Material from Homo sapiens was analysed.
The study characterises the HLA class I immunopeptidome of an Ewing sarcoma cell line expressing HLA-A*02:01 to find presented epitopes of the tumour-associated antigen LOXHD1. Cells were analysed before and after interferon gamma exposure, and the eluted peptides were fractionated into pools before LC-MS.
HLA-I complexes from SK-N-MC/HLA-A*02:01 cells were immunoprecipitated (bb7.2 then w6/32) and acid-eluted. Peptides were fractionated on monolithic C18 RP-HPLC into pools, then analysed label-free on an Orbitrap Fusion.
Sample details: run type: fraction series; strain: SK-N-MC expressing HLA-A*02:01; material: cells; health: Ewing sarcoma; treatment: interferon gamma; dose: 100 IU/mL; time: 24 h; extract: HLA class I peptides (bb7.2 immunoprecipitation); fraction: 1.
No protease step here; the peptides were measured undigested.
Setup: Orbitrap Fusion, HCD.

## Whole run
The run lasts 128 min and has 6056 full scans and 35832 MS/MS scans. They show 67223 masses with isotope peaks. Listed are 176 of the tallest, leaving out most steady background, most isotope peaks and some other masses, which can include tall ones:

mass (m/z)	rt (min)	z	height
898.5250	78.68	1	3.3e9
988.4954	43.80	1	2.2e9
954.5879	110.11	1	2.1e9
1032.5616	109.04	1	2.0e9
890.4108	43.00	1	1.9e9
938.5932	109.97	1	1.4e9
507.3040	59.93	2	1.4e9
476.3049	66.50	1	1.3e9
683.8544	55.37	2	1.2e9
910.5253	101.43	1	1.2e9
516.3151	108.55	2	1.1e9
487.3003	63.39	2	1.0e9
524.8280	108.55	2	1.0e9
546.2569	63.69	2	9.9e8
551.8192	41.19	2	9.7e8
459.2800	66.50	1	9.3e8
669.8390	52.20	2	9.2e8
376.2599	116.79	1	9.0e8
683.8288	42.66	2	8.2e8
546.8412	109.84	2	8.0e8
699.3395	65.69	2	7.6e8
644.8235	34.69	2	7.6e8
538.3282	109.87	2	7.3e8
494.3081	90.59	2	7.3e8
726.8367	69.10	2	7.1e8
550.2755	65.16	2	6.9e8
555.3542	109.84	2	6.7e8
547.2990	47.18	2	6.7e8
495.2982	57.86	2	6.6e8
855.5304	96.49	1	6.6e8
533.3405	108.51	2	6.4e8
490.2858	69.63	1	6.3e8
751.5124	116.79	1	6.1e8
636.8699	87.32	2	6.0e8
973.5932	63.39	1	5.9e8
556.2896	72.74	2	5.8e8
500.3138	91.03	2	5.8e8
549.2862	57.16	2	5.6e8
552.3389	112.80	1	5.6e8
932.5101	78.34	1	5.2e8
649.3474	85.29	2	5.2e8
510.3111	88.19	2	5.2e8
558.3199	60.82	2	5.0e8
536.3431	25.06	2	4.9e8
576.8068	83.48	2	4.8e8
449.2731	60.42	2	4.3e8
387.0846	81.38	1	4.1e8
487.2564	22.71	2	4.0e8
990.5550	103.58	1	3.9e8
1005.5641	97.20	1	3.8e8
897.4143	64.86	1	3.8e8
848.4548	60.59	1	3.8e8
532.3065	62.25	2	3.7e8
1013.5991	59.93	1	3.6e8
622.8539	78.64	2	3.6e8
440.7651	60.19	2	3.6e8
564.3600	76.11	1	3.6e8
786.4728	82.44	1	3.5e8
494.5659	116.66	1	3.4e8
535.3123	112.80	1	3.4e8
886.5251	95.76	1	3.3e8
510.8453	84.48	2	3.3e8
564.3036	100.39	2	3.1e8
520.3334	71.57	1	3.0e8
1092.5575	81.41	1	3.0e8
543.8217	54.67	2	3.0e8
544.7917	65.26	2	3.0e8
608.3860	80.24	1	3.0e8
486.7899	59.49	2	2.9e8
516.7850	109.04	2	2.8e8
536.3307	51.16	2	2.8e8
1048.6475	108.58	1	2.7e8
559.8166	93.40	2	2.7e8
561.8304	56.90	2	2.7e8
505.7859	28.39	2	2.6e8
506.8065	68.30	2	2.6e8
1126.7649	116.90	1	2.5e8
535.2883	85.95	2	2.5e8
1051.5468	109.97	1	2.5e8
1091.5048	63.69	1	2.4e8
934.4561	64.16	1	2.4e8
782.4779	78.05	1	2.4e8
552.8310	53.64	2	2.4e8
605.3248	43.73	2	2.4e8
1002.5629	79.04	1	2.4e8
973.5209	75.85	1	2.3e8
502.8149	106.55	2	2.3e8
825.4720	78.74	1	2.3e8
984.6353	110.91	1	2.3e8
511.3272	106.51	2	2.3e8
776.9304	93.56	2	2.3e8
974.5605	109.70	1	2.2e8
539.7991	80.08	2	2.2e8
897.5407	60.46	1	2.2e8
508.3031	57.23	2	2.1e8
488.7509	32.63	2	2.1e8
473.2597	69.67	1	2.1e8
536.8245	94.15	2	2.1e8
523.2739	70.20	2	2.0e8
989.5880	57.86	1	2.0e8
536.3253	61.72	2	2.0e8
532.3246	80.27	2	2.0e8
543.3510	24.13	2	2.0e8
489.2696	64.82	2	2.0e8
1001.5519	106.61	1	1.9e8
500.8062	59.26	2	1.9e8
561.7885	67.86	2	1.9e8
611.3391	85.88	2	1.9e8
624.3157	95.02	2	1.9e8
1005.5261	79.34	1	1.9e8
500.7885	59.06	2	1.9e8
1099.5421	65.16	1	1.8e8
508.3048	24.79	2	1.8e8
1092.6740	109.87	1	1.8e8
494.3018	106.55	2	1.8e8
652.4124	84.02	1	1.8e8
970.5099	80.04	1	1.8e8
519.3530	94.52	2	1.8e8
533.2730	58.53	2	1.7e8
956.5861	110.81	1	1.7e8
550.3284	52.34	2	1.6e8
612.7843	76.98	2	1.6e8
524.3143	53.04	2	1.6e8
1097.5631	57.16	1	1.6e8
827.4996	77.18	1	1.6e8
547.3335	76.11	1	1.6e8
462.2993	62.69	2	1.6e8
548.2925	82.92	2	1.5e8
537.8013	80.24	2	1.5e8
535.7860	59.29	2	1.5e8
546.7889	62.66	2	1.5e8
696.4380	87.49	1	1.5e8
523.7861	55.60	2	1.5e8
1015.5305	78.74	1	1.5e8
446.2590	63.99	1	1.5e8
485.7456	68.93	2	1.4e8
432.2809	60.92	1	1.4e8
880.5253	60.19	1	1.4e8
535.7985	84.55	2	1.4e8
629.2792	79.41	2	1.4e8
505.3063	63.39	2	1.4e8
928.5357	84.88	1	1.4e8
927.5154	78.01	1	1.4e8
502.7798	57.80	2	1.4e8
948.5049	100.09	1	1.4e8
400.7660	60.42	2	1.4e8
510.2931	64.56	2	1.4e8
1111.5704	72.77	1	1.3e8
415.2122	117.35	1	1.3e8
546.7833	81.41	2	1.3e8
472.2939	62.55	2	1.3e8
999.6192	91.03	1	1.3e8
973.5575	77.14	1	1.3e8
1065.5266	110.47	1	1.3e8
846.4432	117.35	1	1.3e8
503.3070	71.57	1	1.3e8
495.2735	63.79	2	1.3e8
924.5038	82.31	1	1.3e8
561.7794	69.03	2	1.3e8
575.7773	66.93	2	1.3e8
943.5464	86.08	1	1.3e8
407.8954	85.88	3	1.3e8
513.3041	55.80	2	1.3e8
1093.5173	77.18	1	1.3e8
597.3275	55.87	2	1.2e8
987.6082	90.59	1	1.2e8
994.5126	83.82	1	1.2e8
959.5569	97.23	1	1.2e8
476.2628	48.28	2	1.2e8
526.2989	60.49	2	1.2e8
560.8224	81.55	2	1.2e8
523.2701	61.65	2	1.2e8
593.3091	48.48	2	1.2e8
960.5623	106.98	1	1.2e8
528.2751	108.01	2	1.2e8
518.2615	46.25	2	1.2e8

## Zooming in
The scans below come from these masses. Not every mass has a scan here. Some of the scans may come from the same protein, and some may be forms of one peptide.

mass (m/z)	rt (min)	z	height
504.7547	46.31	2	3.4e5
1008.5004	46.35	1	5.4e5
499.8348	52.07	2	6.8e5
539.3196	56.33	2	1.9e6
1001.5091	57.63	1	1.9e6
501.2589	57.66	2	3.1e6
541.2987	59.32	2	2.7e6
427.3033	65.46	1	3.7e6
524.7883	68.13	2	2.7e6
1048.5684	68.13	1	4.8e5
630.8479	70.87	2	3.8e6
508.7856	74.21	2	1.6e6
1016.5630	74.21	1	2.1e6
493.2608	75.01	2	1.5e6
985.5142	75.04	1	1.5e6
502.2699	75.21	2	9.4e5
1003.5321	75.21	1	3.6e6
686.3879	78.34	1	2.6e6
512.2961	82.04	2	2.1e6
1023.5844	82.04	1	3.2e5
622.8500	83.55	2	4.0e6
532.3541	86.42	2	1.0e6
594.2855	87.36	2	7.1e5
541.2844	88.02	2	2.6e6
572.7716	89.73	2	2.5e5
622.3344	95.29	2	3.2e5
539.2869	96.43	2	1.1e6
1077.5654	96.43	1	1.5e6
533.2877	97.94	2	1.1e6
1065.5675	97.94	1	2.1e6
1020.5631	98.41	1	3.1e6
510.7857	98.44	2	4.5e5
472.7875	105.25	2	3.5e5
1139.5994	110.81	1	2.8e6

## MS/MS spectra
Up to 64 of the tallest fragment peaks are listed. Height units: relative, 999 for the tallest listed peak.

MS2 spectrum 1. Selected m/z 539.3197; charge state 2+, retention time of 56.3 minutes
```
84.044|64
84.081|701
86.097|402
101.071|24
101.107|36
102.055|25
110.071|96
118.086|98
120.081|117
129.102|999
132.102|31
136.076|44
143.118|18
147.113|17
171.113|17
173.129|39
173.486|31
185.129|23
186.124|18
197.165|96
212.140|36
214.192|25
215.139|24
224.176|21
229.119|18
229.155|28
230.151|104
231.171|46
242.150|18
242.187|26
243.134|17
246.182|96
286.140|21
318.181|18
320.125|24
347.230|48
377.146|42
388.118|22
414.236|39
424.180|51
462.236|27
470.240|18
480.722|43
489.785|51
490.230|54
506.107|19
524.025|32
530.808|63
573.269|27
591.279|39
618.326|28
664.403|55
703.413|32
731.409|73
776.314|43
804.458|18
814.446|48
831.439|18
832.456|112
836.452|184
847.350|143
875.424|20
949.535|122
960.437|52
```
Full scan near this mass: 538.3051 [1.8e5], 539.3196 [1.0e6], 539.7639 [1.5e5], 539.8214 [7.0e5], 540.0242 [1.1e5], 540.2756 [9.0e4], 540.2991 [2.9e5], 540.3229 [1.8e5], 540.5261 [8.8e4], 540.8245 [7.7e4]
Identified fragments: {"y1 +V": 118.086, "y2 +K": 246.182, "y3 +T": 347.230, "y6 +FGL": 664.403, "y8 +GD": 836.452, "y9 +I": 949.535, "b2 +KI": 242.187, "b4 +GD": 414.236, "b6 +FG": 618.326, "b7 +L": 731.409, "b8 +T": 832.456, "y2-NH3": 229.155, "b2-H2O": 224.176, "b8-H2O": 814.446, "a1": 101.107, "a2": 214.192, "a7": 703.413, "a8": 804.458, "p-NH3++": 530.808, "int IGD": 286.140, "int FGL": 318.181, "int GDF": 320.125, "int GDFG": 377.146, "imm K-NH3": 84.081, "imm L/I": 86.097, "imm F": 120.081}
Peptide call: KIGDFGLTKV (almost certain, 99%)
From: Tyrosine-protein kinase JAK2 (JAK2, O60674)

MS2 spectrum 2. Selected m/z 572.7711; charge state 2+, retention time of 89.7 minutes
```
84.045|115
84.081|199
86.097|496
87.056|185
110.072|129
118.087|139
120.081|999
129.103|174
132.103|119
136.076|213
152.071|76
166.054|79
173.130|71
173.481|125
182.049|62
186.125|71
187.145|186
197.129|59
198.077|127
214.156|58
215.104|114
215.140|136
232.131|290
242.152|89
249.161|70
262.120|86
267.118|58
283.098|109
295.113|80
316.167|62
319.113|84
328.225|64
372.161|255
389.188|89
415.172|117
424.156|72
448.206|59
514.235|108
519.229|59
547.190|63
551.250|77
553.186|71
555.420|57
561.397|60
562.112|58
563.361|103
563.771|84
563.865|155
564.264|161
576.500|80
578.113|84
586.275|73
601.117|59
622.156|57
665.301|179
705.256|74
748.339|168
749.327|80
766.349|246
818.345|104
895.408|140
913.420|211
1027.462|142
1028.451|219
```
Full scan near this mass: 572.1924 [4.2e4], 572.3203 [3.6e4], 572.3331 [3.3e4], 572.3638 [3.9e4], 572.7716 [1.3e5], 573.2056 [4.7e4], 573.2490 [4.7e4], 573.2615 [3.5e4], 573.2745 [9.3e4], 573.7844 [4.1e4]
Identified fragments: {"y1 +V": 118.087, "y2 +N": 232.131, "b2 +QI": 242.152, "b3 +M[+15.9949]": 389.188, "b5 +FE": 665.301, "b6 +T": 766.349, "b7 +F": 913.420, "b8 +N": 1027.462, "y2-NH3": 215.104, "b3-NH3": 372.161, "b4-NH3": 519.229, "b6-H2O": 748.339, "b6-NH3": 749.327, "b7-H2O": 895.408, "a2": 214.156, "p-H2O++": 563.771, "p-NH3++": 564.264, "int FN": 262.120, "int M[+15.9949]F-CO": 267.118, "int M[+15.9949]F": 295.113, "int M[+15.9949]FE": 424.156, "imm E-H2O": 84.045, "imm L/I": 86.097, "imm N": 87.056, "imm F": 120.081}
Peptide call: QIM[+15.9949]FETFNV (almost certain, 99%)
From: Actin, alpha skeletal muscle (ACTA1, P68133) (or a close relative)

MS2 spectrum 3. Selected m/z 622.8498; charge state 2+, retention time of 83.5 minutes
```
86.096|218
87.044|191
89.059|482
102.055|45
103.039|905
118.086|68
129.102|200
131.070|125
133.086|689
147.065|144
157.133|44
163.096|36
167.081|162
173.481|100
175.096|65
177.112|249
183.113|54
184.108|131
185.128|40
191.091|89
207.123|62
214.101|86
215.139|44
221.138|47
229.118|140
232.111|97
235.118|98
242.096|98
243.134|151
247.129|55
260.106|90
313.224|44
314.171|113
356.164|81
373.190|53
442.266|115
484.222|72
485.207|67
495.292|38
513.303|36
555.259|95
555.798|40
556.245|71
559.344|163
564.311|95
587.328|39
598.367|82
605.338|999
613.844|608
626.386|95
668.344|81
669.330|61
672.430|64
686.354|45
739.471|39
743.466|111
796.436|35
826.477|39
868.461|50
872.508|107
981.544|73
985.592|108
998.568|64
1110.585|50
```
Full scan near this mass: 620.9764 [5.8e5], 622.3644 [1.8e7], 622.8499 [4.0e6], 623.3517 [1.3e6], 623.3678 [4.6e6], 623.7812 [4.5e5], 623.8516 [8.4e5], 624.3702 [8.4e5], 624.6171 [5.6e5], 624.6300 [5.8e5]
Identified fragments: {"y1 +V": 118.086, "y2 +E": 247.129, "y5 +KAL": 559.344, "y6 +I": 672.430, "y7 +A": 743.466, "y8 +E": 872.508, "y9 +L": 985.592, "b2 +QM": 260.106, "b3 +L": 373.190, "b6 +EAI": 686.354, "b9 +KAL": 998.568, "b10++ +E": 564.311, "y2-H2O": 229.118, "b2-H2O": 242.096, "b3-NH3": 356.164, "b4-H2O": 484.222, "b4-NH3": 485.207, "b5-H2O": 555.259, "b5-NH3": 556.245, "b6-H2O": 668.344, "b6-NH3": 669.330, "b7-H2O": 796.436, "b8-NH3": 868.461, "b9-NH3": 981.544, "b10-NH3": 1110.585, "b10-NH3++": 555.798, "a2": 232.111, "p-H2O++": 613.844, "int AIK": 313.224, "int LEA": 314.171, "int EAIK": 442.266, "imm L/I": 86.096, "imm E": 102.055}
Peptide call: QMLEAIKALEV (almost certain, 99%)
From: Zinc finger protein 131 (ZNF131, P52739)

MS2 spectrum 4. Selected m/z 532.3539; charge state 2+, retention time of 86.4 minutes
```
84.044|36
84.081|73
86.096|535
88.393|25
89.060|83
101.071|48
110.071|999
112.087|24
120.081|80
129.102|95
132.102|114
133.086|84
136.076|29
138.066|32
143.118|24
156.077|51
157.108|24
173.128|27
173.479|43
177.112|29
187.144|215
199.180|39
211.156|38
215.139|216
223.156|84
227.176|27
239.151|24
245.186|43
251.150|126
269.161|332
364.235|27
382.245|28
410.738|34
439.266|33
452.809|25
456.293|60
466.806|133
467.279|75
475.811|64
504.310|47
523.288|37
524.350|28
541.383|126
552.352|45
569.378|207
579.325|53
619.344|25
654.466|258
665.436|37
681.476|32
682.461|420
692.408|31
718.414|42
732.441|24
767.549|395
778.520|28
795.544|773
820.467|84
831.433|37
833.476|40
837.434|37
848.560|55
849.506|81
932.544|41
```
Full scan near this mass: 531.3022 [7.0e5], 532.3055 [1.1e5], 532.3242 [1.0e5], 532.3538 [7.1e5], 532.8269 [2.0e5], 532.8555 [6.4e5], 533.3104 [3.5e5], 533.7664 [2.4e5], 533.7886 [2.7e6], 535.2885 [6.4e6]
Identified fragments: {"y1 +L": 132.102, "y2 +H": 269.161, "y3 +I": 382.245, "y8++": 475.811, "b4": 456.293, "b5 +L": 569.378, "b6 +I": 682.461, "b7 +I": 795.544, "b8++ +H": 466.806, "y2-H2O": 251.150, "y3-H2O": 364.235, "b4-NH3": 439.266, "b5-NH3": 552.352, "b6-NH3": 665.436, "b7-NH3": 778.520, "a2": 173.128, "a5": 541.383, "a6": 654.466, "a7": 767.549, "int LI-CO": 199.180, "int LI": 227.176, "imm L/I": 86.096, "imm H": 110.071, "imm R-NH3": 112.087}
Peptide call: LSRVLIIHL (highly likely, 95%)
From: Ubiquitin carboxyl-terminal hydrolase 29 (USP29, Q9HBJ7)

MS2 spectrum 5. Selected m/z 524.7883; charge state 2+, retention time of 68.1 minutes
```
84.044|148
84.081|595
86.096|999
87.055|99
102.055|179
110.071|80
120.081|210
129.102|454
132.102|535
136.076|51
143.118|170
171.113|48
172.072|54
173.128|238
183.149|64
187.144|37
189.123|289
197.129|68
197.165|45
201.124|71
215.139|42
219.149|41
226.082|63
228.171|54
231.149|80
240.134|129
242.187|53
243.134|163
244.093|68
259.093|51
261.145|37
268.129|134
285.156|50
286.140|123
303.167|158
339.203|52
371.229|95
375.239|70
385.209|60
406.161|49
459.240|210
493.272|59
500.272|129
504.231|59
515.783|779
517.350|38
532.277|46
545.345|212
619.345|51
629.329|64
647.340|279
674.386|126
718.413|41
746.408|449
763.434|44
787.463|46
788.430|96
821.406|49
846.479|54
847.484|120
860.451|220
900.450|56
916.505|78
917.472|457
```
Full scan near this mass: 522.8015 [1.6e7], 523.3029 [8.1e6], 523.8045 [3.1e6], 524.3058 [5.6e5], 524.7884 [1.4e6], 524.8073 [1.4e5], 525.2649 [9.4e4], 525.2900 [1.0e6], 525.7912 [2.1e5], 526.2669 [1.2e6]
Identified fragments: {"y1 +L": 132.102, "y2 +G": 189.123, "y3 +N": 303.167, "b2 +KL": 242.187, "b3 +E": 371.229, "b4 +E": 500.272, "b5 +F": 647.340, "b6 +V": 746.408, "b7 +N": 860.451, "b8 +G": 917.472, "b8++": 459.240, "y2-H2O": 171.113, "y3-H2O": 285.156, "y3-NH3": 286.140, "y4-NH3": 385.209, "y5-NH3": 532.277, "b5-H2O": 629.329, "b8-NH3": 900.450, "a5": 619.345, "a6": 718.413, "p-H2O++": 515.783, "int NG": 172.072, "int LE-CO": 215.139, "int LE": 243.134, "int EE": 259.093, "int EEF": 406.161, "imm E-H2O": 84.044, "imm K-NH3": 84.081, "imm L/I": 86.096, "imm N": 87.055, "imm E": 102.055, "imm F": 120.081}
Peptide call: KLEEFVNGL (almost certain, 99%)
From: Regulation of nuclear pre-mRNA domain-containing protein 2 (RPRD2, Q5VT52)

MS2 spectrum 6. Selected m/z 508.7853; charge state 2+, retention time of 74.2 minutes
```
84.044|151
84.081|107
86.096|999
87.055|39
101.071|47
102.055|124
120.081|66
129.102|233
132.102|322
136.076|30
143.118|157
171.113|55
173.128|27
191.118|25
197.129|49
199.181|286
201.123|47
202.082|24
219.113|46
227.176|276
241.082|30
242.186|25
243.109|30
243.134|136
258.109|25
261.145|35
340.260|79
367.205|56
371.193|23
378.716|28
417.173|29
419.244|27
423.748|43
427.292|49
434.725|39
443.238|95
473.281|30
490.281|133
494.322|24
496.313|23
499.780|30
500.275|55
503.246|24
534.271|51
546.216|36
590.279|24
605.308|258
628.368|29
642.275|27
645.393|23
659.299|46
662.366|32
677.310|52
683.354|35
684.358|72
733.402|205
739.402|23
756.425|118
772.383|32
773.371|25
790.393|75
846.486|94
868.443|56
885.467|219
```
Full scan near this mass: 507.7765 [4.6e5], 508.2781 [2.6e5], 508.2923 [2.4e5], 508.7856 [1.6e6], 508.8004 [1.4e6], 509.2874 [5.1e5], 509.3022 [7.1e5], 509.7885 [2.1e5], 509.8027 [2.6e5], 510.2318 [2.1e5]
Identified fragments: {"y1 +L": 132.102, "y2 +E": 261.145, "y4 +NQ": 503.246, "y5 +S": 590.279, "y6 +S": 677.310, "y7 +L": 790.393, "b2 +LL": 227.176, "b3 +L": 340.260, "b4 +S": 427.292, "b6 +SN": 628.368, "b7 +Q": 756.425, "b8 +E": 885.467, "y2-H2O": 243.134, "y3-H2O": 371.193, "y6-H2O": 659.299, "y7-H2O": 772.383, "y7-NH3": 773.371, "b5-H2O": 496.313, "b7-NH3": 739.402, "b8-NH3": 868.443, "a2": 199.181, "p-H2O++": 499.780, "p-NH3++": 500.275, "int LS-CO": 173.128, "int LS": 201.123, "int SN": 202.082, "int NQ": 243.109, "int QE": 258.109, "int SSNQ": 417.173, "imm E-H2O": 84.044, "imm L/I": 86.096, "imm N": 87.055, "imm Q": 101.071, "imm E": 102.055}
Peptide call: LLLSSNQEL (almost certain, 99%)
From: Protein unc-45 homolog A (UNC45A, Q9H3U1)

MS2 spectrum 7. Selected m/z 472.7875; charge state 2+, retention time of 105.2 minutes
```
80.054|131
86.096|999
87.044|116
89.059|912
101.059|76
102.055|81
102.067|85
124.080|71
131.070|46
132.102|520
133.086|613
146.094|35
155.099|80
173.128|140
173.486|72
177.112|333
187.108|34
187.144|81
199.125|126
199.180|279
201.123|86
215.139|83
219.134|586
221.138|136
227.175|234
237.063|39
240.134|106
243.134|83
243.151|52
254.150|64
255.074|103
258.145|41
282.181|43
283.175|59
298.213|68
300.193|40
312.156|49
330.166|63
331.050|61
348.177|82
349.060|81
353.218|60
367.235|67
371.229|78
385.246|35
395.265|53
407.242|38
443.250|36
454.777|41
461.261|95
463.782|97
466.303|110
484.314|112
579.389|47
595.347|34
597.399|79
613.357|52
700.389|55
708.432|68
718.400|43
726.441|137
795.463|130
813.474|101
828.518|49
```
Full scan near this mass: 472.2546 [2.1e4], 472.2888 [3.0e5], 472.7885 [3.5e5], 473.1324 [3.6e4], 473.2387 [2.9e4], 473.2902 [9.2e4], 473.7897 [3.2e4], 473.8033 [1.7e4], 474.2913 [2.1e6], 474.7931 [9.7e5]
Identified fragments: {"y1 +L": 132.102, "y2 +S": 219.134, "y3 +E": 348.177, "y4 +L": 461.261, "y7 +ASV": 718.400, "b2 +LL": 227.175, "b3 +A": 298.213, "b4 +S": 385.246, "b5 +V": 484.314, "b6 +L": 597.399, "b7 +E": 726.441, "b8 +S": 813.474, "y2-H2O": 201.123, "y3-H2O": 330.166, "y4-H2O": 443.250, "y7-H2O": 700.389, "b4-H2O": 367.235, "b5-H2O": 466.303, "b6-H2O": 579.389, "b7-H2O": 708.432, "b8-H2O": 795.463, "a2": 199.180, "p-H2O++": 463.782, "int SV": 187.108, "int LE-CO": 215.139, "int ASV-H2O": 240.134, "int LE": 243.134, "int ASV": 258.145, "int SVL-H2O": 282.181, "int SVL": 300.193, "int LASV": 371.229, "imm L/I": 86.096, "imm E": 102.055}
Peptide call: LLASVLESL (highly likely, 95%)
From: ATP-binding cassette sub-family B member 6 (ABCB6, Q9NP58)

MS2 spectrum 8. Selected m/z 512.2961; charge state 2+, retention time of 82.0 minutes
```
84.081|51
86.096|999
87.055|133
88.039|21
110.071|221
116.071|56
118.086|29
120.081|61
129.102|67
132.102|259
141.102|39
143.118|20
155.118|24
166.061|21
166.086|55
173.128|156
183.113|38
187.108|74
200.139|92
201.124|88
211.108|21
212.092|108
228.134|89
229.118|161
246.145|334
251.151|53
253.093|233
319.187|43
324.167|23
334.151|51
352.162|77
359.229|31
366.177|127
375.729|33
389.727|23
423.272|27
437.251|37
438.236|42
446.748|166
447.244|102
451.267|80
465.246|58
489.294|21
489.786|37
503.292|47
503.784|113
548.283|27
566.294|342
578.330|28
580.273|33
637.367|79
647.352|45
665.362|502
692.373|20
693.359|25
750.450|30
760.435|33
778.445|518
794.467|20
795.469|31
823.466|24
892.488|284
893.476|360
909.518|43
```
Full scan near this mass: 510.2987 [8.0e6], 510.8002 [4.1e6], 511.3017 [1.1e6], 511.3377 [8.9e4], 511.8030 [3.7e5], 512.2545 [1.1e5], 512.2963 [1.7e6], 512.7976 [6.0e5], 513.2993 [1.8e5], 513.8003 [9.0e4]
Identified fragments: {"y1 +L": 132.102, "y2 +N": 246.145, "y3 +I": 359.229, "y7": 823.466, "b2 +SL": 201.124, "b4 +IH": 451.267, "b5 +D": 566.294, "b6 +V": 665.362, "b7 +I": 778.445, "b7++": 389.727, "b8 +N": 892.488, "b8++": 446.748, "y2-H2O": 228.134, "y2-NH3": 229.118, "y6-H2O": 692.373, "y6-NH3": 693.359, "b2-H2O": 183.113, "b5-H2O": 548.283, "b6-H2O": 647.352, "b7-H2O": 760.435, "b8-NH3++": 438.236, "a2": 173.128, "a4": 423.272, "a6": 637.367, "a7": 750.450, "p-H2O++": 503.292, "p-NH3++": 503.784, "int IH": 251.151, "int HD": 253.093, "int HDV": 352.162, "int IHD": 366.177, "int IHDV": 465.246, "imm L/I": 86.096, "imm N": 87.055, "imm D": 88.039, "imm H": 110.071}
Peptide call: SLIHDVINL (almost certain, 99%)
From: Protein furry homolog (FRY, Q5TBA9)

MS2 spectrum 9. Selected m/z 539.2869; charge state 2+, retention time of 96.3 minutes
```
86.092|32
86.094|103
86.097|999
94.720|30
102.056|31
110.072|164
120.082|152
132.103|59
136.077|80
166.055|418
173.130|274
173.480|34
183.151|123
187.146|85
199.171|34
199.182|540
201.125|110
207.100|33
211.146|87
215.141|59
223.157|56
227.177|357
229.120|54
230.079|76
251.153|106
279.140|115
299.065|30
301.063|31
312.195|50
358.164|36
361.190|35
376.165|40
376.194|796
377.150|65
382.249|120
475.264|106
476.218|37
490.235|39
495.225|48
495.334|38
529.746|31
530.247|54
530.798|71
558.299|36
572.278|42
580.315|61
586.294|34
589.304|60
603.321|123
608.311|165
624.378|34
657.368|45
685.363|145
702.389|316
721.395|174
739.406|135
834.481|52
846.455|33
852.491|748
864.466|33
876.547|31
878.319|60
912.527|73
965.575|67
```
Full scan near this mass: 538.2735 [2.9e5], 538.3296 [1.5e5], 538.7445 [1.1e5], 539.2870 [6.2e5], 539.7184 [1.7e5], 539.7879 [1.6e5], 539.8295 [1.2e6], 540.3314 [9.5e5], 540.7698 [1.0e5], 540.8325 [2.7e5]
Identified fragments: {"y1 +M[+15.9949]": 166.055, "y2 +L": 279.140, "y3 +P": 376.194, "y4 +V": 475.264, "b2 +LL": 227.177, "b5 +DNF": 603.321, "b6 +V": 702.389, "b8 +PL": 912.527, "y1-CH4SO": 102.056, "y2-CH4SO": 215.141, "y3-CH4SO": 312.195, "b5-NH3": 586.294, "b6-NH3": 685.363, "a2": 199.182, "int PL-CO": 183.151, "int LD-CO": 201.125, "int PL": 211.146, "int LD": 229.120, "int DN": 230.079, "int NFV": 361.190, "int DNF": 377.150, "int DNFV": 476.218, "int LDNF": 490.235, "imm L/I": 86.097, "imm F": 120.082}
Peptide call: LLDNFVPLM[+15.9949] (highly likely, 95%)
From: Kelch-like protein 15 (KLHL15, Q96M94)
Probable co-eluting peptide: LIIDEIHLL (2+, m/z 539.83): y1 132.103, y3 382.249, y4 495.334, y5 624.378, y6 739.406, b7 834.481, y7 852.491, y8 965.575

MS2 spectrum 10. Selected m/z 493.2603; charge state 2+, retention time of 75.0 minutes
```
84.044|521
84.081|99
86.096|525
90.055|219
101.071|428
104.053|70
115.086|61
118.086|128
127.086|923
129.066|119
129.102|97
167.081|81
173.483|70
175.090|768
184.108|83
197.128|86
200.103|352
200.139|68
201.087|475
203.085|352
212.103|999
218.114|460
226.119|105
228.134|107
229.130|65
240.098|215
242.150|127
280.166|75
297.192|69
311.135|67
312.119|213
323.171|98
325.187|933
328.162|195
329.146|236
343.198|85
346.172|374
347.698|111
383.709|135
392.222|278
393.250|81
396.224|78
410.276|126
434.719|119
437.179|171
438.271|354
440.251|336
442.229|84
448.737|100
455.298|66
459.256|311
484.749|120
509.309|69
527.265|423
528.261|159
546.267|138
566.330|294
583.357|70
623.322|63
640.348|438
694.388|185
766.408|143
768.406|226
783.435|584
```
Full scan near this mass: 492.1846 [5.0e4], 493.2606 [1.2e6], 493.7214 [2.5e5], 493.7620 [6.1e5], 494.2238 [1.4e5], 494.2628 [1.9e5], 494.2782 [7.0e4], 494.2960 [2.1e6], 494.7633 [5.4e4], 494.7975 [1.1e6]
Identified fragments: {"y1 +A": 90.055, "y2 +Q": 218.114, "y3 +Q": 346.172, "y4 +L": 459.256, "y7 +PNL": 783.435, "b2 +AM": 203.085, "b5 +PNL": 527.265, "b6 +L": 640.348, "b7 +Q": 768.406, "y2-H2O": 200.103, "y2-NH3": 201.087, "y3-H2O": 328.162, "y3-NH3": 329.146, "y4-NH3": 442.229, "y7-NH3": 766.408, "b6-NH3": 623.322, "a2": 175.090, "p-NH3++": 484.749, "int PNL": 325.187, "int PNLL": 438.271, "int PNLLQ": 566.330, "int PNLLQQ": 694.388, "imm Q-NH3": 84.044, "imm L/I": 86.096, "imm Q": 101.071, "imm M": 104.053}
Peptide call: AMPNLLQQA (almost certain, 99%)
From: Transcription factor Sp1 (SP1, P08047)

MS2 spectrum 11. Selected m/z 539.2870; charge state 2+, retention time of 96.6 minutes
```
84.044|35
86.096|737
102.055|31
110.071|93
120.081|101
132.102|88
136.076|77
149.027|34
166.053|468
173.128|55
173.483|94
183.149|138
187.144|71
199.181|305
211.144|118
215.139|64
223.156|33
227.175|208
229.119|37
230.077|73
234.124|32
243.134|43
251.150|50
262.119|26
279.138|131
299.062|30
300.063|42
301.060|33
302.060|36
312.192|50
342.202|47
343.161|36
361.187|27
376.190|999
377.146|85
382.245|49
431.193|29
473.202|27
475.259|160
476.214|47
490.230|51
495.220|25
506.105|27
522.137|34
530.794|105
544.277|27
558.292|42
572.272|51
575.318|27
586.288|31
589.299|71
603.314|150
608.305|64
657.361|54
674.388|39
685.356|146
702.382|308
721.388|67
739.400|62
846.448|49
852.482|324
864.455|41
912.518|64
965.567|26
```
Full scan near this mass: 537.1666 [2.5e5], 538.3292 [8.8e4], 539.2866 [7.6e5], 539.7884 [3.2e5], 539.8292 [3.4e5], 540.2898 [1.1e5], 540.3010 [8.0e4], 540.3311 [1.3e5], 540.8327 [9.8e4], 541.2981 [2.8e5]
Same precursor as scan 9 and at about the same time. Shared peaks include that scan's b2, b5, b6, b8, y1, y2, y3 and y4.
Identified fragments: {"y1 +M[+15.9949]": 166.053, "y2 +L": 279.138, "y3 +P": 376.190, "y4 +V": 475.259, "b2 +LL": 227.175, "b3 +D": 342.202, "b5 +NF": 603.314, "b6 +V": 702.382, "b8 +PL": 912.518, "y1-CH4SO": 102.055, "y2-CH4SO": 215.139, "y3-CH4SO": 312.192, "b5-NH3": 586.288, "b6-NH3": 685.356, "a2": 199.181, "a5": 575.318, "a6": 674.388, "int PL-CO": 183.149, "int PL": 211.144, "int LD": 229.119, "int DN": 230.077, "int NF-CO": 234.124, "int NF": 262.119, "int LDN": 343.161, "int NFV": 361.187, "int DNF": 377.146, "int DNFV": 476.214, "int LDNF": 490.230, "imm L/I": 86.096, "imm F": 120.081}
Peptide call: LLDNFVPLM[+15.9949] (highly likely, 95%)
From: Kelch-like protein 15 (KLHL15, Q96M94)
Probable co-eluting peptide: LIIDEIHLL (2+, m/z 539.83): y1 132.102, y3 382.245, y6 739.400, y7 852.482, y8 965.567

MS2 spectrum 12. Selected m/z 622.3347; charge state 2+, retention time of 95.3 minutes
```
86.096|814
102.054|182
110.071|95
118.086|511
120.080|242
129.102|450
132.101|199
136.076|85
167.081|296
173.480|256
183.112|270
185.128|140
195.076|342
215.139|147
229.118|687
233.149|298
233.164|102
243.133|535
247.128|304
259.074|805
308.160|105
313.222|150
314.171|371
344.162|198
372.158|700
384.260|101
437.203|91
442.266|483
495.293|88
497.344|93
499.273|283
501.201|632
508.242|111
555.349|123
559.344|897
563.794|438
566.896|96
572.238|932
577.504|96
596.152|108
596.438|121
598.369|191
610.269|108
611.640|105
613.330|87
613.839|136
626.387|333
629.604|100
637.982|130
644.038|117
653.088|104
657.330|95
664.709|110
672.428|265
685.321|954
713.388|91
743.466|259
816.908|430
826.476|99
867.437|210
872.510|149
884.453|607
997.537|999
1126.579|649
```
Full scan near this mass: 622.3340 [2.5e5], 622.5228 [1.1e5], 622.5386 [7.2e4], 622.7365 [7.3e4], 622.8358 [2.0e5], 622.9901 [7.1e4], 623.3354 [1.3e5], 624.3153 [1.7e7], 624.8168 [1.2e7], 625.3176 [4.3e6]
Relative to scan 3, the neutral mass is about 1.03 Da lighter. Shared peaks include that scan's y1, y2, y5, y6, y7 and y8. Shifted by that mass, divided by the ion's charge: that scan's b2 to 259.074, b3 to 372.158, b6 to 685.321, b9 to 997.537, b10++ to 563.794.
Identified fragments: {"y1 +V": 118.086, "y2 +E": 247.128, "y5 +KAL": 559.344, "y6 +I": 672.428, "y7 +A": 743.466, "y8 +E": 872.510, "b2 +[-17.0265]-QM[+15.9949]": 259.074, "b3 +L": 372.158, "b4 +E": 501.201, "b5 +A": 572.238, "b6 +I": 685.321, "b8 +KA": 884.453, "b9 +L": 997.537, "b9++": 499.273, "b10 +E": 1126.579, "b10++": 563.794, "y2-H2O": 229.118, "b2-CH4SO": 195.076, "b3-CH4SO": 308.160, "b4-CH4SO": 437.203, "b5-CH4SO": 508.242, "a3": 344.162, "a6": 657.330, "p-H2O++": 613.330, "int AI": 185.128, "int LE-CO": 215.139, "int LE": 243.133, "int AIK": 313.222, "int LEA": 314.171, "int AIKA": 384.260, "int EAIK": 442.266, "imm L/I": 86.096, "imm E": 102.054}
Peptide call: [-17.0265]-QM[+15.9949]LEAIKALEV (almost certain, 99%)
From: Zinc finger protein 131 (ZNF131, P52739)

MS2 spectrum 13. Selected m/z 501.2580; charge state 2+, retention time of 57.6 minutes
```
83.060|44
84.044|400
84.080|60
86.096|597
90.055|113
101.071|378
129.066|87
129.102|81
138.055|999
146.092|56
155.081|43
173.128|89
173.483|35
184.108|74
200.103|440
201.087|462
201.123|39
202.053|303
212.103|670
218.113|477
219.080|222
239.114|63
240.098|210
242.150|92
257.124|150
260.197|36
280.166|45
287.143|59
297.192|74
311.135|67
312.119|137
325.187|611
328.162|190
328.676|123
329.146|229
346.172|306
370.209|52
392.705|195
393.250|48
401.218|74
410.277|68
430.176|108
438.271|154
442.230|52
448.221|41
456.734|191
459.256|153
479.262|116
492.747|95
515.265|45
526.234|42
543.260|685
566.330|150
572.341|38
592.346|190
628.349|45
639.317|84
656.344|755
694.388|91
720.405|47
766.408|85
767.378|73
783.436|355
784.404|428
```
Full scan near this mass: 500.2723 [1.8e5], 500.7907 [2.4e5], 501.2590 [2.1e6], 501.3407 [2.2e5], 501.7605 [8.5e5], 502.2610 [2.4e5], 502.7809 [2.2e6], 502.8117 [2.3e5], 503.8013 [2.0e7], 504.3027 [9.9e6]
Compared with scan 10, the neutral mass is about 16.00 Da heavier. The peaks in common include scan 10's y1, y2, y3, y4 and y7. Moved by the same mass: scan 10's b2 to 219.080, b5 to 543.260, b6 to 656.344, b7 to 784.404.
Identified fragments: {"y1 +A": 90.055, "y2 +Q": 218.113, "y3 +Q": 346.172, "y4 +L": 459.256, "y5 +L": 572.341, "y7 +PN": 783.436, "b2 +AM[+15.9949]": 219.080, "b4 +PN": 430.176, "b5 +L": 543.260, "b6 +L": 656.344, "b7 +Q": 784.404, "y2-H2O": 200.103, "y2-NH3": 201.087, "y3-H2O": 328.162, "y3-NH3": 329.146, "y4-NH3": 442.230, "y7-NH3": 766.408, "b2-CH4SO": 155.081, "b5-CH4SO": 479.262, "b5-NH3": 526.234, "b6-CH4SO": 592.346, "b6-NH3": 639.317, "b7-CH4SO": 720.405, "b7-NH3": 767.378, "a5": 515.265, "a6": 628.349, "p-NH3++": 492.747, "int PN-CO": 184.108, "int PN": 212.103, "int LQ": 242.150, "int QQ": 257.124, "int PNL": 325.187, "int LQQ": 370.209, "int PNLL": 438.271, "int PNLLQ": 566.330, "int PNLLQQ": 694.388, "imm Q-NH3": 84.044, "imm L/I": 86.096, "imm Q": 101.071}
Peptide call: AM[+15.9949]PNLLQQA (almost certain, 99%)
From: Transcription factor Sp1 (SP1, P08047)

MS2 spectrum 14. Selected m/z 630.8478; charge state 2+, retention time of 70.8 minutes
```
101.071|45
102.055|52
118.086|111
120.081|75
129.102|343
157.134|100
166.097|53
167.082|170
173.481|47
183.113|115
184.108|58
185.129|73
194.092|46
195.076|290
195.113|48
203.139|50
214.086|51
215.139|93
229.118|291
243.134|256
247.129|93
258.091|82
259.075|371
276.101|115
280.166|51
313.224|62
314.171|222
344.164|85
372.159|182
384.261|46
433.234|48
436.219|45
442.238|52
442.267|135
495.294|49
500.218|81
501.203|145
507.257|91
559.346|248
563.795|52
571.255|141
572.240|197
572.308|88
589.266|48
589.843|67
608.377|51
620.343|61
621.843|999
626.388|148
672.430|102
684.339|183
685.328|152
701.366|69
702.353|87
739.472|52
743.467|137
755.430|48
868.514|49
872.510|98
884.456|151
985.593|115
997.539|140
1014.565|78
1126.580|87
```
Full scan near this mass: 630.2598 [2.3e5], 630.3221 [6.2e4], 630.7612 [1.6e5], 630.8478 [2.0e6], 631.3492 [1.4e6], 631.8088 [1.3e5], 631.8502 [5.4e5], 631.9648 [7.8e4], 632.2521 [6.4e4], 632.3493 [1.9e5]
Compared with scan 3, the neutral mass is about 16.00 Da heavier. Shared peaks include scan 3's y1, y2, y5, y6, y7, y8 and y9. Moved by the same mass, divided by the ion's charge: scan 3's b2 to 276.101, b6 to 702.353, b9 to 1014.565, b10++ to 572.308.
Identified fragments: {"y1 +V": 118.086, "y2 +E": 247.129, "y5 +KAL": 559.346, "y6 +I": 672.430, "y7 +A": 743.467, "y8 +E": 872.510, "y9 +L": 985.593, "b2 +QM[+15.9949]": 276.101, "b5 +LEA": 589.266, "b6 +I": 702.353, "b9 +KAL": 1014.565, "b10++ +E": 572.308, "y2-H2O": 229.118, "b2-H2O": 258.091, "b2-NH3": 259.075, "b3-NH3": 372.159, "b4-H2O": 500.218, "b4-NH3": 501.203, "b5-H2O": 571.255, "b5-NH3": 572.240, "b6-H2O": 684.339, "b6-NH3": 685.328, "b8-NH3": 884.456, "b8-H2O++": 442.238, "b9-NH3": 997.539, "b10-NH3": 1126.580, "b10-NH3++": 563.795, "a1": 101.071, "p-H2O++": 621.843, "int AI-CO": 157.134, "int AI": 185.129, "int LE-CO": 215.139, "int LE": 243.134, "int AIK": 313.224, "int LEA": 314.171, "int AIKA": 384.261, "int EAIK": 442.267, "imm E": 102.055}
Peptide call: QM[+15.9949]LEAIKALEV (almost certain, 99%)
From: Zinc finger protein 131 (ZNF131, P52739)

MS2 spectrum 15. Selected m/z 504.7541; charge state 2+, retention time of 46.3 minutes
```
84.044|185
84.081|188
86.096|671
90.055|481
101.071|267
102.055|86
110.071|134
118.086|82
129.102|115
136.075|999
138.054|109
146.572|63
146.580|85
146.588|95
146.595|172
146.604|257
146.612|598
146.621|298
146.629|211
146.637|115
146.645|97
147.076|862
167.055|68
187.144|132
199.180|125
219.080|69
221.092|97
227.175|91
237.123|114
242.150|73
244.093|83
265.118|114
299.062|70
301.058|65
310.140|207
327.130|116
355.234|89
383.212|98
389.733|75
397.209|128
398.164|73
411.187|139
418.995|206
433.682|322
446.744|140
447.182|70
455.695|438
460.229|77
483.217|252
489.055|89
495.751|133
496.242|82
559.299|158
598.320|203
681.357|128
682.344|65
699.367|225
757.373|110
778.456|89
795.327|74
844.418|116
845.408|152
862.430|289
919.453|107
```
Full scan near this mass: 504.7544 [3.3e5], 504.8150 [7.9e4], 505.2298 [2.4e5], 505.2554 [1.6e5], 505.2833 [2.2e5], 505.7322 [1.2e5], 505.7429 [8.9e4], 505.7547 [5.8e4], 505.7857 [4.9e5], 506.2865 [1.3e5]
Identified fragments: {"y1 +A": 90.055, "y2 +G": 147.076, "y3 +Y": 310.140, "y4 +T": 411.187, "b2 +IL": 227.175, "b3 +Q": 355.234, "b5 +NE": 598.320, "b6 +T": 699.367, "b7 +Y": 862.430, "b8 +G": 919.453, "b6-H2O": 681.357, "b6-NH3": 682.344, "b7-H2O": 844.418, "b7-NH3": 845.408, "a2": 199.180, "p-H2O++": 495.751, "p-NH3++": 496.242, "int YG": 221.092, "int TY-CO": 237.123, "int LQ": 242.150, "int NE": 244.093, "int TY": 265.118, "imm E-H2O": 84.044, "imm L/I": 86.096, "imm Q": 101.071, "imm E": 102.055, "imm Y": 136.075}
Peptide call: ILQNETYGA (almost certain, 99%)
From: Arf-GAP with SH3 domain, ANK repeat and PH domain-containing protein 2 (ASAP2, O43150)

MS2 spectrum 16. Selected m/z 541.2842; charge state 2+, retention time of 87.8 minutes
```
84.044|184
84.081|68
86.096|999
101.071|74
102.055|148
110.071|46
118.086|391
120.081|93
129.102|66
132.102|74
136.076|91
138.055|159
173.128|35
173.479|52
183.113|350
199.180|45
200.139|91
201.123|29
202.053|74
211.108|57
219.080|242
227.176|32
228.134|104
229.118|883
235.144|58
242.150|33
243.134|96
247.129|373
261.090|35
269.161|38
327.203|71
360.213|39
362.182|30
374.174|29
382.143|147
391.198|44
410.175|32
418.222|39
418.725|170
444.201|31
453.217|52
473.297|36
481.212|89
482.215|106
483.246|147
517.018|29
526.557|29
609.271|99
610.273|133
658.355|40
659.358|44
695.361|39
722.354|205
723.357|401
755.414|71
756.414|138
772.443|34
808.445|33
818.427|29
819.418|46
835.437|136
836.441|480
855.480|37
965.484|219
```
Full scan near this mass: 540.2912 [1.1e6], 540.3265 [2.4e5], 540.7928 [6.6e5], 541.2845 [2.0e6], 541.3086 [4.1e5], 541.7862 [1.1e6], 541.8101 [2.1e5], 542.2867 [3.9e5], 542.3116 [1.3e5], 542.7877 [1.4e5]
Identified fragments: {"y1 +V": 118.086, "y2 +E": 247.129, "y3 +I": 360.213, "y4 +L": 473.297, "b2 +AM[+15.9949]": 219.080, "b3 +Y": 382.143, "b4 +V": 481.212, "b5 +Q": 609.271, "b6 +L": 722.354, "b7 +I": 835.437, "y2-H2O": 229.118, "b6-CH4SO": 658.355, "a4": 453.217, "int LI-CO": 199.180, "int VQ-CO": 200.139, "int LI": 227.176, "int VQ": 228.134, "int QL": 242.150, "int IE": 243.134, "int YVQ": 391.198, "int M[+15.9949]YV": 410.175, "imm E-H2O": 84.044, "imm L/I": 86.096, "imm Q": 101.071, "imm E": 102.055, "imm Y": 136.076}
Peptide call: AM[+15.9949]YVQLIEV (almost certain, 99%)
From: Kelch-like protein 15 (KLHL15, Q96M94)

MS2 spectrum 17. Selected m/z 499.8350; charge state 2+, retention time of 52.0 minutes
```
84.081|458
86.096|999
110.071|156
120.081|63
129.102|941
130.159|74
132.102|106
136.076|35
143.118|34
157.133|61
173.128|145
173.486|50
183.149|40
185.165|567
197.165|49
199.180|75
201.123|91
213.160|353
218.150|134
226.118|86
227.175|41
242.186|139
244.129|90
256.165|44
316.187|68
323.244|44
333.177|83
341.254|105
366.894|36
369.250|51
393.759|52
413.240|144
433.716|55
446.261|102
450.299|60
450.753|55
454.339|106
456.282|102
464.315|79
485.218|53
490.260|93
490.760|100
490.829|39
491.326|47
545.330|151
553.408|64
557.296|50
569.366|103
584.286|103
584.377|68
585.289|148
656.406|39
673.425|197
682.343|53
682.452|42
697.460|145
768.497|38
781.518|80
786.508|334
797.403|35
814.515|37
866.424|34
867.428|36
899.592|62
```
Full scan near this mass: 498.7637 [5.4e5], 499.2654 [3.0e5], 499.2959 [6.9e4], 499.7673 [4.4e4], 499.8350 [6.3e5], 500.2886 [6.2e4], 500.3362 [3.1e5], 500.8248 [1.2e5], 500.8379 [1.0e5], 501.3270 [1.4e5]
Identified fragments: {"y2 +KA": 218.150, "y3 +D": 333.177, "y4 +L": 446.261, "y5 +V": 545.330, "y6 +K": 673.425, "y7 +L": 786.508, "y7++": 393.759, "y8 +L": 899.592, "y8++": 450.299, "b2 +VL": 213.160, "b4 +LK": 454.339, "b5 +V": 553.408, "b7 +LD": 781.518, "y2-NH3": 201.123, "y7-H2O": 768.497, "a2": 185.165, "p-H2O++": 490.829, "int LL-CO": 199.180, "int LL": 227.175, "int LK": 242.186, "int DK": 244.129, "int LKV": 341.254, "int KVLD": 456.282, "imm K-NH3": 84.081, "imm L/I": 86.096, "p-H2O++ iso1": 491.326}
Peptide call: VLLKVLDKA (almost certain, 99%)
From: Tyrosine-protein kinase JAK2 (JAK2, O60674)
Probable co-eluting peptide: SLM[+15.9949]HVPPSL (2+, m/z 498.76): y1 132.102, y3 316.187, y4 413.240, b4 485.218, b5 584.286

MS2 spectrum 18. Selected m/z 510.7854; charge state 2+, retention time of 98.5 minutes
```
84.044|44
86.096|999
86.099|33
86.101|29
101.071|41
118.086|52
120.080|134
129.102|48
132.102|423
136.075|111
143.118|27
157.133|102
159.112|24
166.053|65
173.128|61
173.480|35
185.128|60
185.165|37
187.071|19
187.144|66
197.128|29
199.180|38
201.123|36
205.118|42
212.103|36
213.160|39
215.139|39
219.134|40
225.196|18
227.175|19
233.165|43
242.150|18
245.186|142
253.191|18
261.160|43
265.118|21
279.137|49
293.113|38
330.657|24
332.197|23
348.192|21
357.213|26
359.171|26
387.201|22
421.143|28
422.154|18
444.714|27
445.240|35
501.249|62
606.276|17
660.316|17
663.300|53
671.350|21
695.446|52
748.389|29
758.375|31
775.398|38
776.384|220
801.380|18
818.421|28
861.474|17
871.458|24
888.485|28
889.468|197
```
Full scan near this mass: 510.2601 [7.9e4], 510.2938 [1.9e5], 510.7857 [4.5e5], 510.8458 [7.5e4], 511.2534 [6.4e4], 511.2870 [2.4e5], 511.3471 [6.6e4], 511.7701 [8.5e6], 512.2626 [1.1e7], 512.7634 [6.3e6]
Identified fragments: {"y1 +L": 132.102, "y2 +L": 245.186, "b2 +AL": 185.128, "b3 +Y": 348.192, "b5 +EE": 606.276, "b6 +G": 663.300, "b7 +L": 776.384, "b8 +L": 889.468, "y2-H2O": 227.175, "y7-H2O": 818.421, "b7-H2O": 758.375, "b8-H2O": 871.458, "a2": 157.133, "a7": 748.389, "a8": 861.474, "int EG": 187.071, "int YE-CO": 265.118, "int YE": 293.113, "int YEE": 422.154, "imm E-H2O": 84.044, "imm L/I": 86.096, "imm Y": 136.075}
Peptide call: ALYEEGLLL (almost certain, 99%)
From: Kelch-like protein 15 (KLHL15, Q96M94)

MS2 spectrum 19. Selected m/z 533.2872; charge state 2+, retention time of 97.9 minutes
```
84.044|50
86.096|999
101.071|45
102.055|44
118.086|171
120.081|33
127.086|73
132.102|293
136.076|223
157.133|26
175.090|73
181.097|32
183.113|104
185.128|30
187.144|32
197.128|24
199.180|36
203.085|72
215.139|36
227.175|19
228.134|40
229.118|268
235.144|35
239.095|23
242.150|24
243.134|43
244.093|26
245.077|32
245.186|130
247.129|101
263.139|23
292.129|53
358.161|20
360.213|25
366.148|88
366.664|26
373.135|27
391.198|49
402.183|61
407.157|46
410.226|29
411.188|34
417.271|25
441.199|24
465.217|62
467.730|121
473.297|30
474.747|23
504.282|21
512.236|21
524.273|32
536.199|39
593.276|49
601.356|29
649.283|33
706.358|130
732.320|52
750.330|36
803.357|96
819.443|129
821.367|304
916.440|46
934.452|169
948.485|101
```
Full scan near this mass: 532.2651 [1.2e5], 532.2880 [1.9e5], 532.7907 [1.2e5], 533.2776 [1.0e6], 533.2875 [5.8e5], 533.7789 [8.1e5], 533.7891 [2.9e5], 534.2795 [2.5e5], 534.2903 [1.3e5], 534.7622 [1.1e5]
Against scan 16, this peptide measures about 15.99 Da lighter. Shared peaks include that scan's y1, y2, y3 and y4. Moved by the same mass: that scan's b2 to 203.085, b3 to 366.148, b4 to 465.217, b5 to 593.276, b6 to 706.358.
Identified fragments: {"y1 +V": 118.086, "y2 +E": 247.129, "y3 +I": 360.213, "y4 +L": 473.297, "y5 +Q": 601.356, "b2 +AM": 203.085, "b3 +Y": 366.148, "b4 +V": 465.217, "b5 +Q": 593.276, "b6 +L": 706.358, "b7 +I": 819.443, "b8 +E": 948.485, "y2-H2O": 229.118, "a2": 175.090, "int LI-CO": 199.180, "int IE-CO": 215.139, "int LI": 227.175, "int VQ": 228.134, "int YV-CO": 235.144, "int QL": 242.150, "int IE": 243.134, "int YV": 263.139, "int YVQ": 391.198, "int YVQL": 504.282, "imm E-H2O": 84.044, "imm L/I": 86.096, "imm Q": 101.071, "imm E": 102.055, "imm Y": 136.076}
Peptide call: AMYVQLIEV (almost certain, 99%)
From: Kelch-like protein 15 (KLHL15, Q96M94)
Probable co-eluting peptide: YQDELTALL (2+, m/z 533.28): y1 132.102, y2 245.186, b2 292.129, b3 407.157, y4 417.271, b4 536.199, b5 649.283, b6 750.330, b7 821.367, b8 934.452

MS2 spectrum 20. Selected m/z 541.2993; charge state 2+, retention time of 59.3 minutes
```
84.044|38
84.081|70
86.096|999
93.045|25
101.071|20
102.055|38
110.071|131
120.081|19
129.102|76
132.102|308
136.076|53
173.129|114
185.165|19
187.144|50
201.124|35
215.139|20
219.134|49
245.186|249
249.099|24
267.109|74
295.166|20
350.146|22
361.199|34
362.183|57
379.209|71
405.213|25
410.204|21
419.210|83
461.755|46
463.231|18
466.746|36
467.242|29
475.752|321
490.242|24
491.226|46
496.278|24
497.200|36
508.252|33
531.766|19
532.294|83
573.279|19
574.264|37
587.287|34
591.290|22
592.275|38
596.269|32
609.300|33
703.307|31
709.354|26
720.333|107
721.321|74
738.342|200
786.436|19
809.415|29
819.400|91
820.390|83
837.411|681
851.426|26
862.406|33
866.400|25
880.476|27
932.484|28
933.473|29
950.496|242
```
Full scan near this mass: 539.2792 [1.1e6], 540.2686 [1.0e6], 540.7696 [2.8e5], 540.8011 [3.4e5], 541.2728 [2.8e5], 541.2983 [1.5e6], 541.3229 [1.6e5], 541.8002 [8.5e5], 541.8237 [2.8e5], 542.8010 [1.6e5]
Identified fragments: {"y1 +L": 132.102, "y2 +L": 245.186, "b3 +QLH": 379.209, "b4 +E": 508.252, "b5 +T": 609.300, "b6 +E": 738.342, "b7 +V": 837.411, "b7++": 419.210, "b8 +L": 950.496, "b8++": 475.752, "b3-H2O": 361.199, "b3-NH3": 362.183, "b4-H2O": 490.242, "b4-NH3": 491.226, "b5-H2O": 591.290, "b5-NH3": 592.275, "b6-H2O": 720.333, "b6-NH3": 721.321, "b7-H2O": 819.400, "b7-NH3": 820.390, "b7-H2O++": 410.204, "b8-H2O": 932.484, "b8-NH3": 933.473, "b8-H2O++": 466.746, "b8-NH3++": 467.242, "a1": 101.071, "a7": 809.415, "p-H2O++": 532.294, "int HE-H2O": 249.099, "int HE": 267.109, "int HETE": 497.200, "imm E-H2O": 84.044, "imm L/I": 86.096, "imm E": 102.055, "imm H": 110.071}
Peptide call: QLHETEVLL (almost certain, 99%)
From: Tyrosine-protein kinase JAK2 (JAK2, O60674)

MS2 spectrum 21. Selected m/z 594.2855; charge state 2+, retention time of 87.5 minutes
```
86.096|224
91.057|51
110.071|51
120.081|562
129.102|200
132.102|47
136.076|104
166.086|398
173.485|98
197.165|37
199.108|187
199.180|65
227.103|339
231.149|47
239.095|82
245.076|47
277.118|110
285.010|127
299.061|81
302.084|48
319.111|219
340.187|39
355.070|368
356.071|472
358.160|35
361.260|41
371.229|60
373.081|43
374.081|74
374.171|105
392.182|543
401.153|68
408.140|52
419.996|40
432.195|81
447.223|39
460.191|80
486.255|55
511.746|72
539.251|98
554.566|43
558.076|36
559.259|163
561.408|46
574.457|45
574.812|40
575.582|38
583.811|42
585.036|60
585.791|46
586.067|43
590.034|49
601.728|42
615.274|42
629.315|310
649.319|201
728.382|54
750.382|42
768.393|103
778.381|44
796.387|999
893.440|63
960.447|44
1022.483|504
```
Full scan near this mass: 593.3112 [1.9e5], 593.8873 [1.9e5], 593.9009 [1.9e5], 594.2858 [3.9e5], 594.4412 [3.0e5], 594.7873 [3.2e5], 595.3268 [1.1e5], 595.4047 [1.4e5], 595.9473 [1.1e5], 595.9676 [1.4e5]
Identified fragments: {"y1 +F": 166.086, "y3 +PE": 392.182, "y4 +F": 539.251, "b3 +KIE": 371.229, "b4 +D": 486.255, "b5 +Y": 649.319, "b6 +F": 796.387, "b7 +P": 893.440, "b7++": 447.223, "b8 +E": 1022.483, "b8++": 511.746, "y2-H2O": 277.118, "y3-H2O": 374.171, "b6-H2O": 778.381, "a6": 768.393, "int PE-CO": 199.108, "int PE": 227.103, "int ED": 245.076, "int IED": 358.160, "int EDY": 408.140, "imm L/I": 86.096, "imm F": 120.081, "imm Y": 136.076}
Peptide call: KIEDYFPEF (almost certain, 99%)
From: Guanine nucleotide-binding protein G(s) subunit alpha isoforms short (GNAS, P63092)

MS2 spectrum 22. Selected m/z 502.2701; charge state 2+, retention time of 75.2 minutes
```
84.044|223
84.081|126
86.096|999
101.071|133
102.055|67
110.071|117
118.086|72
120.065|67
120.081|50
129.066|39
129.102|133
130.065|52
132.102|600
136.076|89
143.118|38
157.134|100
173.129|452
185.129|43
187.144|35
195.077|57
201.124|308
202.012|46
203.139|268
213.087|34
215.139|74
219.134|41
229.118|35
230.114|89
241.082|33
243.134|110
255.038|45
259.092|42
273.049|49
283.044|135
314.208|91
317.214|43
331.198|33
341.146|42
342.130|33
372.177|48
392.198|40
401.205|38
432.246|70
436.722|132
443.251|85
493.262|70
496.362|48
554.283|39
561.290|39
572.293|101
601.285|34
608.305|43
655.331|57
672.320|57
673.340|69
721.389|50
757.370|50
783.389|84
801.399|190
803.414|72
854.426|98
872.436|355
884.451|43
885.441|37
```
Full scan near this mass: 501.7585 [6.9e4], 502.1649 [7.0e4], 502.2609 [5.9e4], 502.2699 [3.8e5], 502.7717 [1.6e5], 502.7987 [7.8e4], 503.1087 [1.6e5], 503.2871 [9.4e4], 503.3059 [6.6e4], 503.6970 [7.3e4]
Identified fragments: {"y1 +I": 132.102, "y2 +A": 203.139, "y3 +Q": 331.198, "y4 +T": 432.246, "y5 +E": 561.290, "y7 +LE": 803.414, "b2 +SL": 201.124, "b3 +L": 314.208, "b4 +E": 443.251, "b5 +E": 572.293, "b6 +T": 673.340, "b7 +Q": 801.399, "b8 +A": 872.436, "y2-H2O": 185.129, "y6-H2O": 672.320, "b5-H2O": 554.283, "b6-H2O": 655.331, "b7-H2O": 783.389, "b8-H2O": 854.426, "a2": 173.129, "p-H2O++": 493.262, "int LE-CO": 215.139, "int TQ": 230.114, "int EE-H2O": 241.082, "int LE": 243.134, "int EE": 259.092, "int LEE": 372.177, "imm E-H2O": 84.044, "imm L/I": 86.096, "imm Q": 101.071, "imm E": 102.055}
Peptide call: SLLEETQAI (almost certain, 99%)
From: Centrosomal protein of 85 kDa (CEP85, Q6P2H3)

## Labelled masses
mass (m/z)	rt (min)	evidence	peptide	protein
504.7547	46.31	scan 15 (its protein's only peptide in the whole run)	ILQNETYGA	ASAP2 (rests on one peptide)
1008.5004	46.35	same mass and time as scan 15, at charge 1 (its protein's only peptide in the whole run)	ILQNETYGA	ASAP2 (rests on one peptide)
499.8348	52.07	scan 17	VLLKVLDKA	JAK2
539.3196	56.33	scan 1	KIGDFGLTKV	JAK2
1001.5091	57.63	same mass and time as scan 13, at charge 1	AM[+15.9949]PNLLQQA	SP1
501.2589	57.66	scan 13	AM[+15.9949]PNLLQQA	SP1
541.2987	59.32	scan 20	QLHETEVLL	JAK2
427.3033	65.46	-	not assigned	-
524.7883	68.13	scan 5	KLEEFVNGL	RPRD2
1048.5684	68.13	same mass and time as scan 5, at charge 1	KLEEFVNGL	RPRD2
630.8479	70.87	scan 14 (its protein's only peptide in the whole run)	QM[+15.9949]LEAIKALEV	ZNF131 (rests on one peptide)
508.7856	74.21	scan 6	LLLSSNQEL	UNC45A
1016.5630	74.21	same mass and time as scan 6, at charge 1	LLLSSNQEL	UNC45A
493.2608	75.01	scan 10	AMPNLLQQA	SP1
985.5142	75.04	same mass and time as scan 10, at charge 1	AMPNLLQQA	SP1
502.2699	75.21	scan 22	SLLEETQAI	CEP85
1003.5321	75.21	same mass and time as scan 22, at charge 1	SLLEETQAI	CEP85
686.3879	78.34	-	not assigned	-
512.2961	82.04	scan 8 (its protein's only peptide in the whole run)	SLIHDVINL	FRY (rests on one peptide)
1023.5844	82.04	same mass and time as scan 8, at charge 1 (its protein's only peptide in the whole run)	SLIHDVINL	FRY (rests on one peptide)
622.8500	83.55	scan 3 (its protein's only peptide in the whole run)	QMLEAIKALEV	ZNF131 (rests on one peptide)
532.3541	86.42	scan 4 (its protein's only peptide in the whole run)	LSRVLIIHL	USP29 (rests on one peptide)
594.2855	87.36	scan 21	KIEDYFPEF	GNAS
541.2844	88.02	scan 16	AM[+15.9949]YVQLIEV	KLHL15
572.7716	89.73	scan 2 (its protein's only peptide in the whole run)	QIM[+15.9949]FETFNV	ACTA1 (or a close relative) (rests on one peptide)
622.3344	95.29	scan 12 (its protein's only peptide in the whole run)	[-17.0265]-QM[+15.9949]LEAIKALEV	ZNF131 (rests on one peptide)
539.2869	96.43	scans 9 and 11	LLDNFVPLM[+15.9949]	KLHL15
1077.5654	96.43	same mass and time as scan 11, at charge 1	LLDNFVPLM[+15.9949]	KLHL15
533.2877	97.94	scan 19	AMYVQLIEV	KLHL15
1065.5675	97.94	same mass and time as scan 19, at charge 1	AMYVQLIEV	KLHL15
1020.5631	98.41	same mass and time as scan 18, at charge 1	ALYEEGLLL	KLHL15
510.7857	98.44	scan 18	ALYEEGLLL	KLHL15
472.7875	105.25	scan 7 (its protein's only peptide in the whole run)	LLASVLESL	ABCB6 (rests on one peptide)
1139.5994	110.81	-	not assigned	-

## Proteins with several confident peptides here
- Scans 1, 17 and 20: 3 peptides of Tyrosine-protein kinase JAK2 (JAK2, O60674). These scans cover residues 572-586 and 991-1000 of its 1132 residues.
- Scans 9, 11, 16, 18 and 19: 3 peptides of Kelch-like protein 15 (KLHL15, Q96M94). These scans cover residues 23-31, 108-116 and 158-166 of its 604 residues.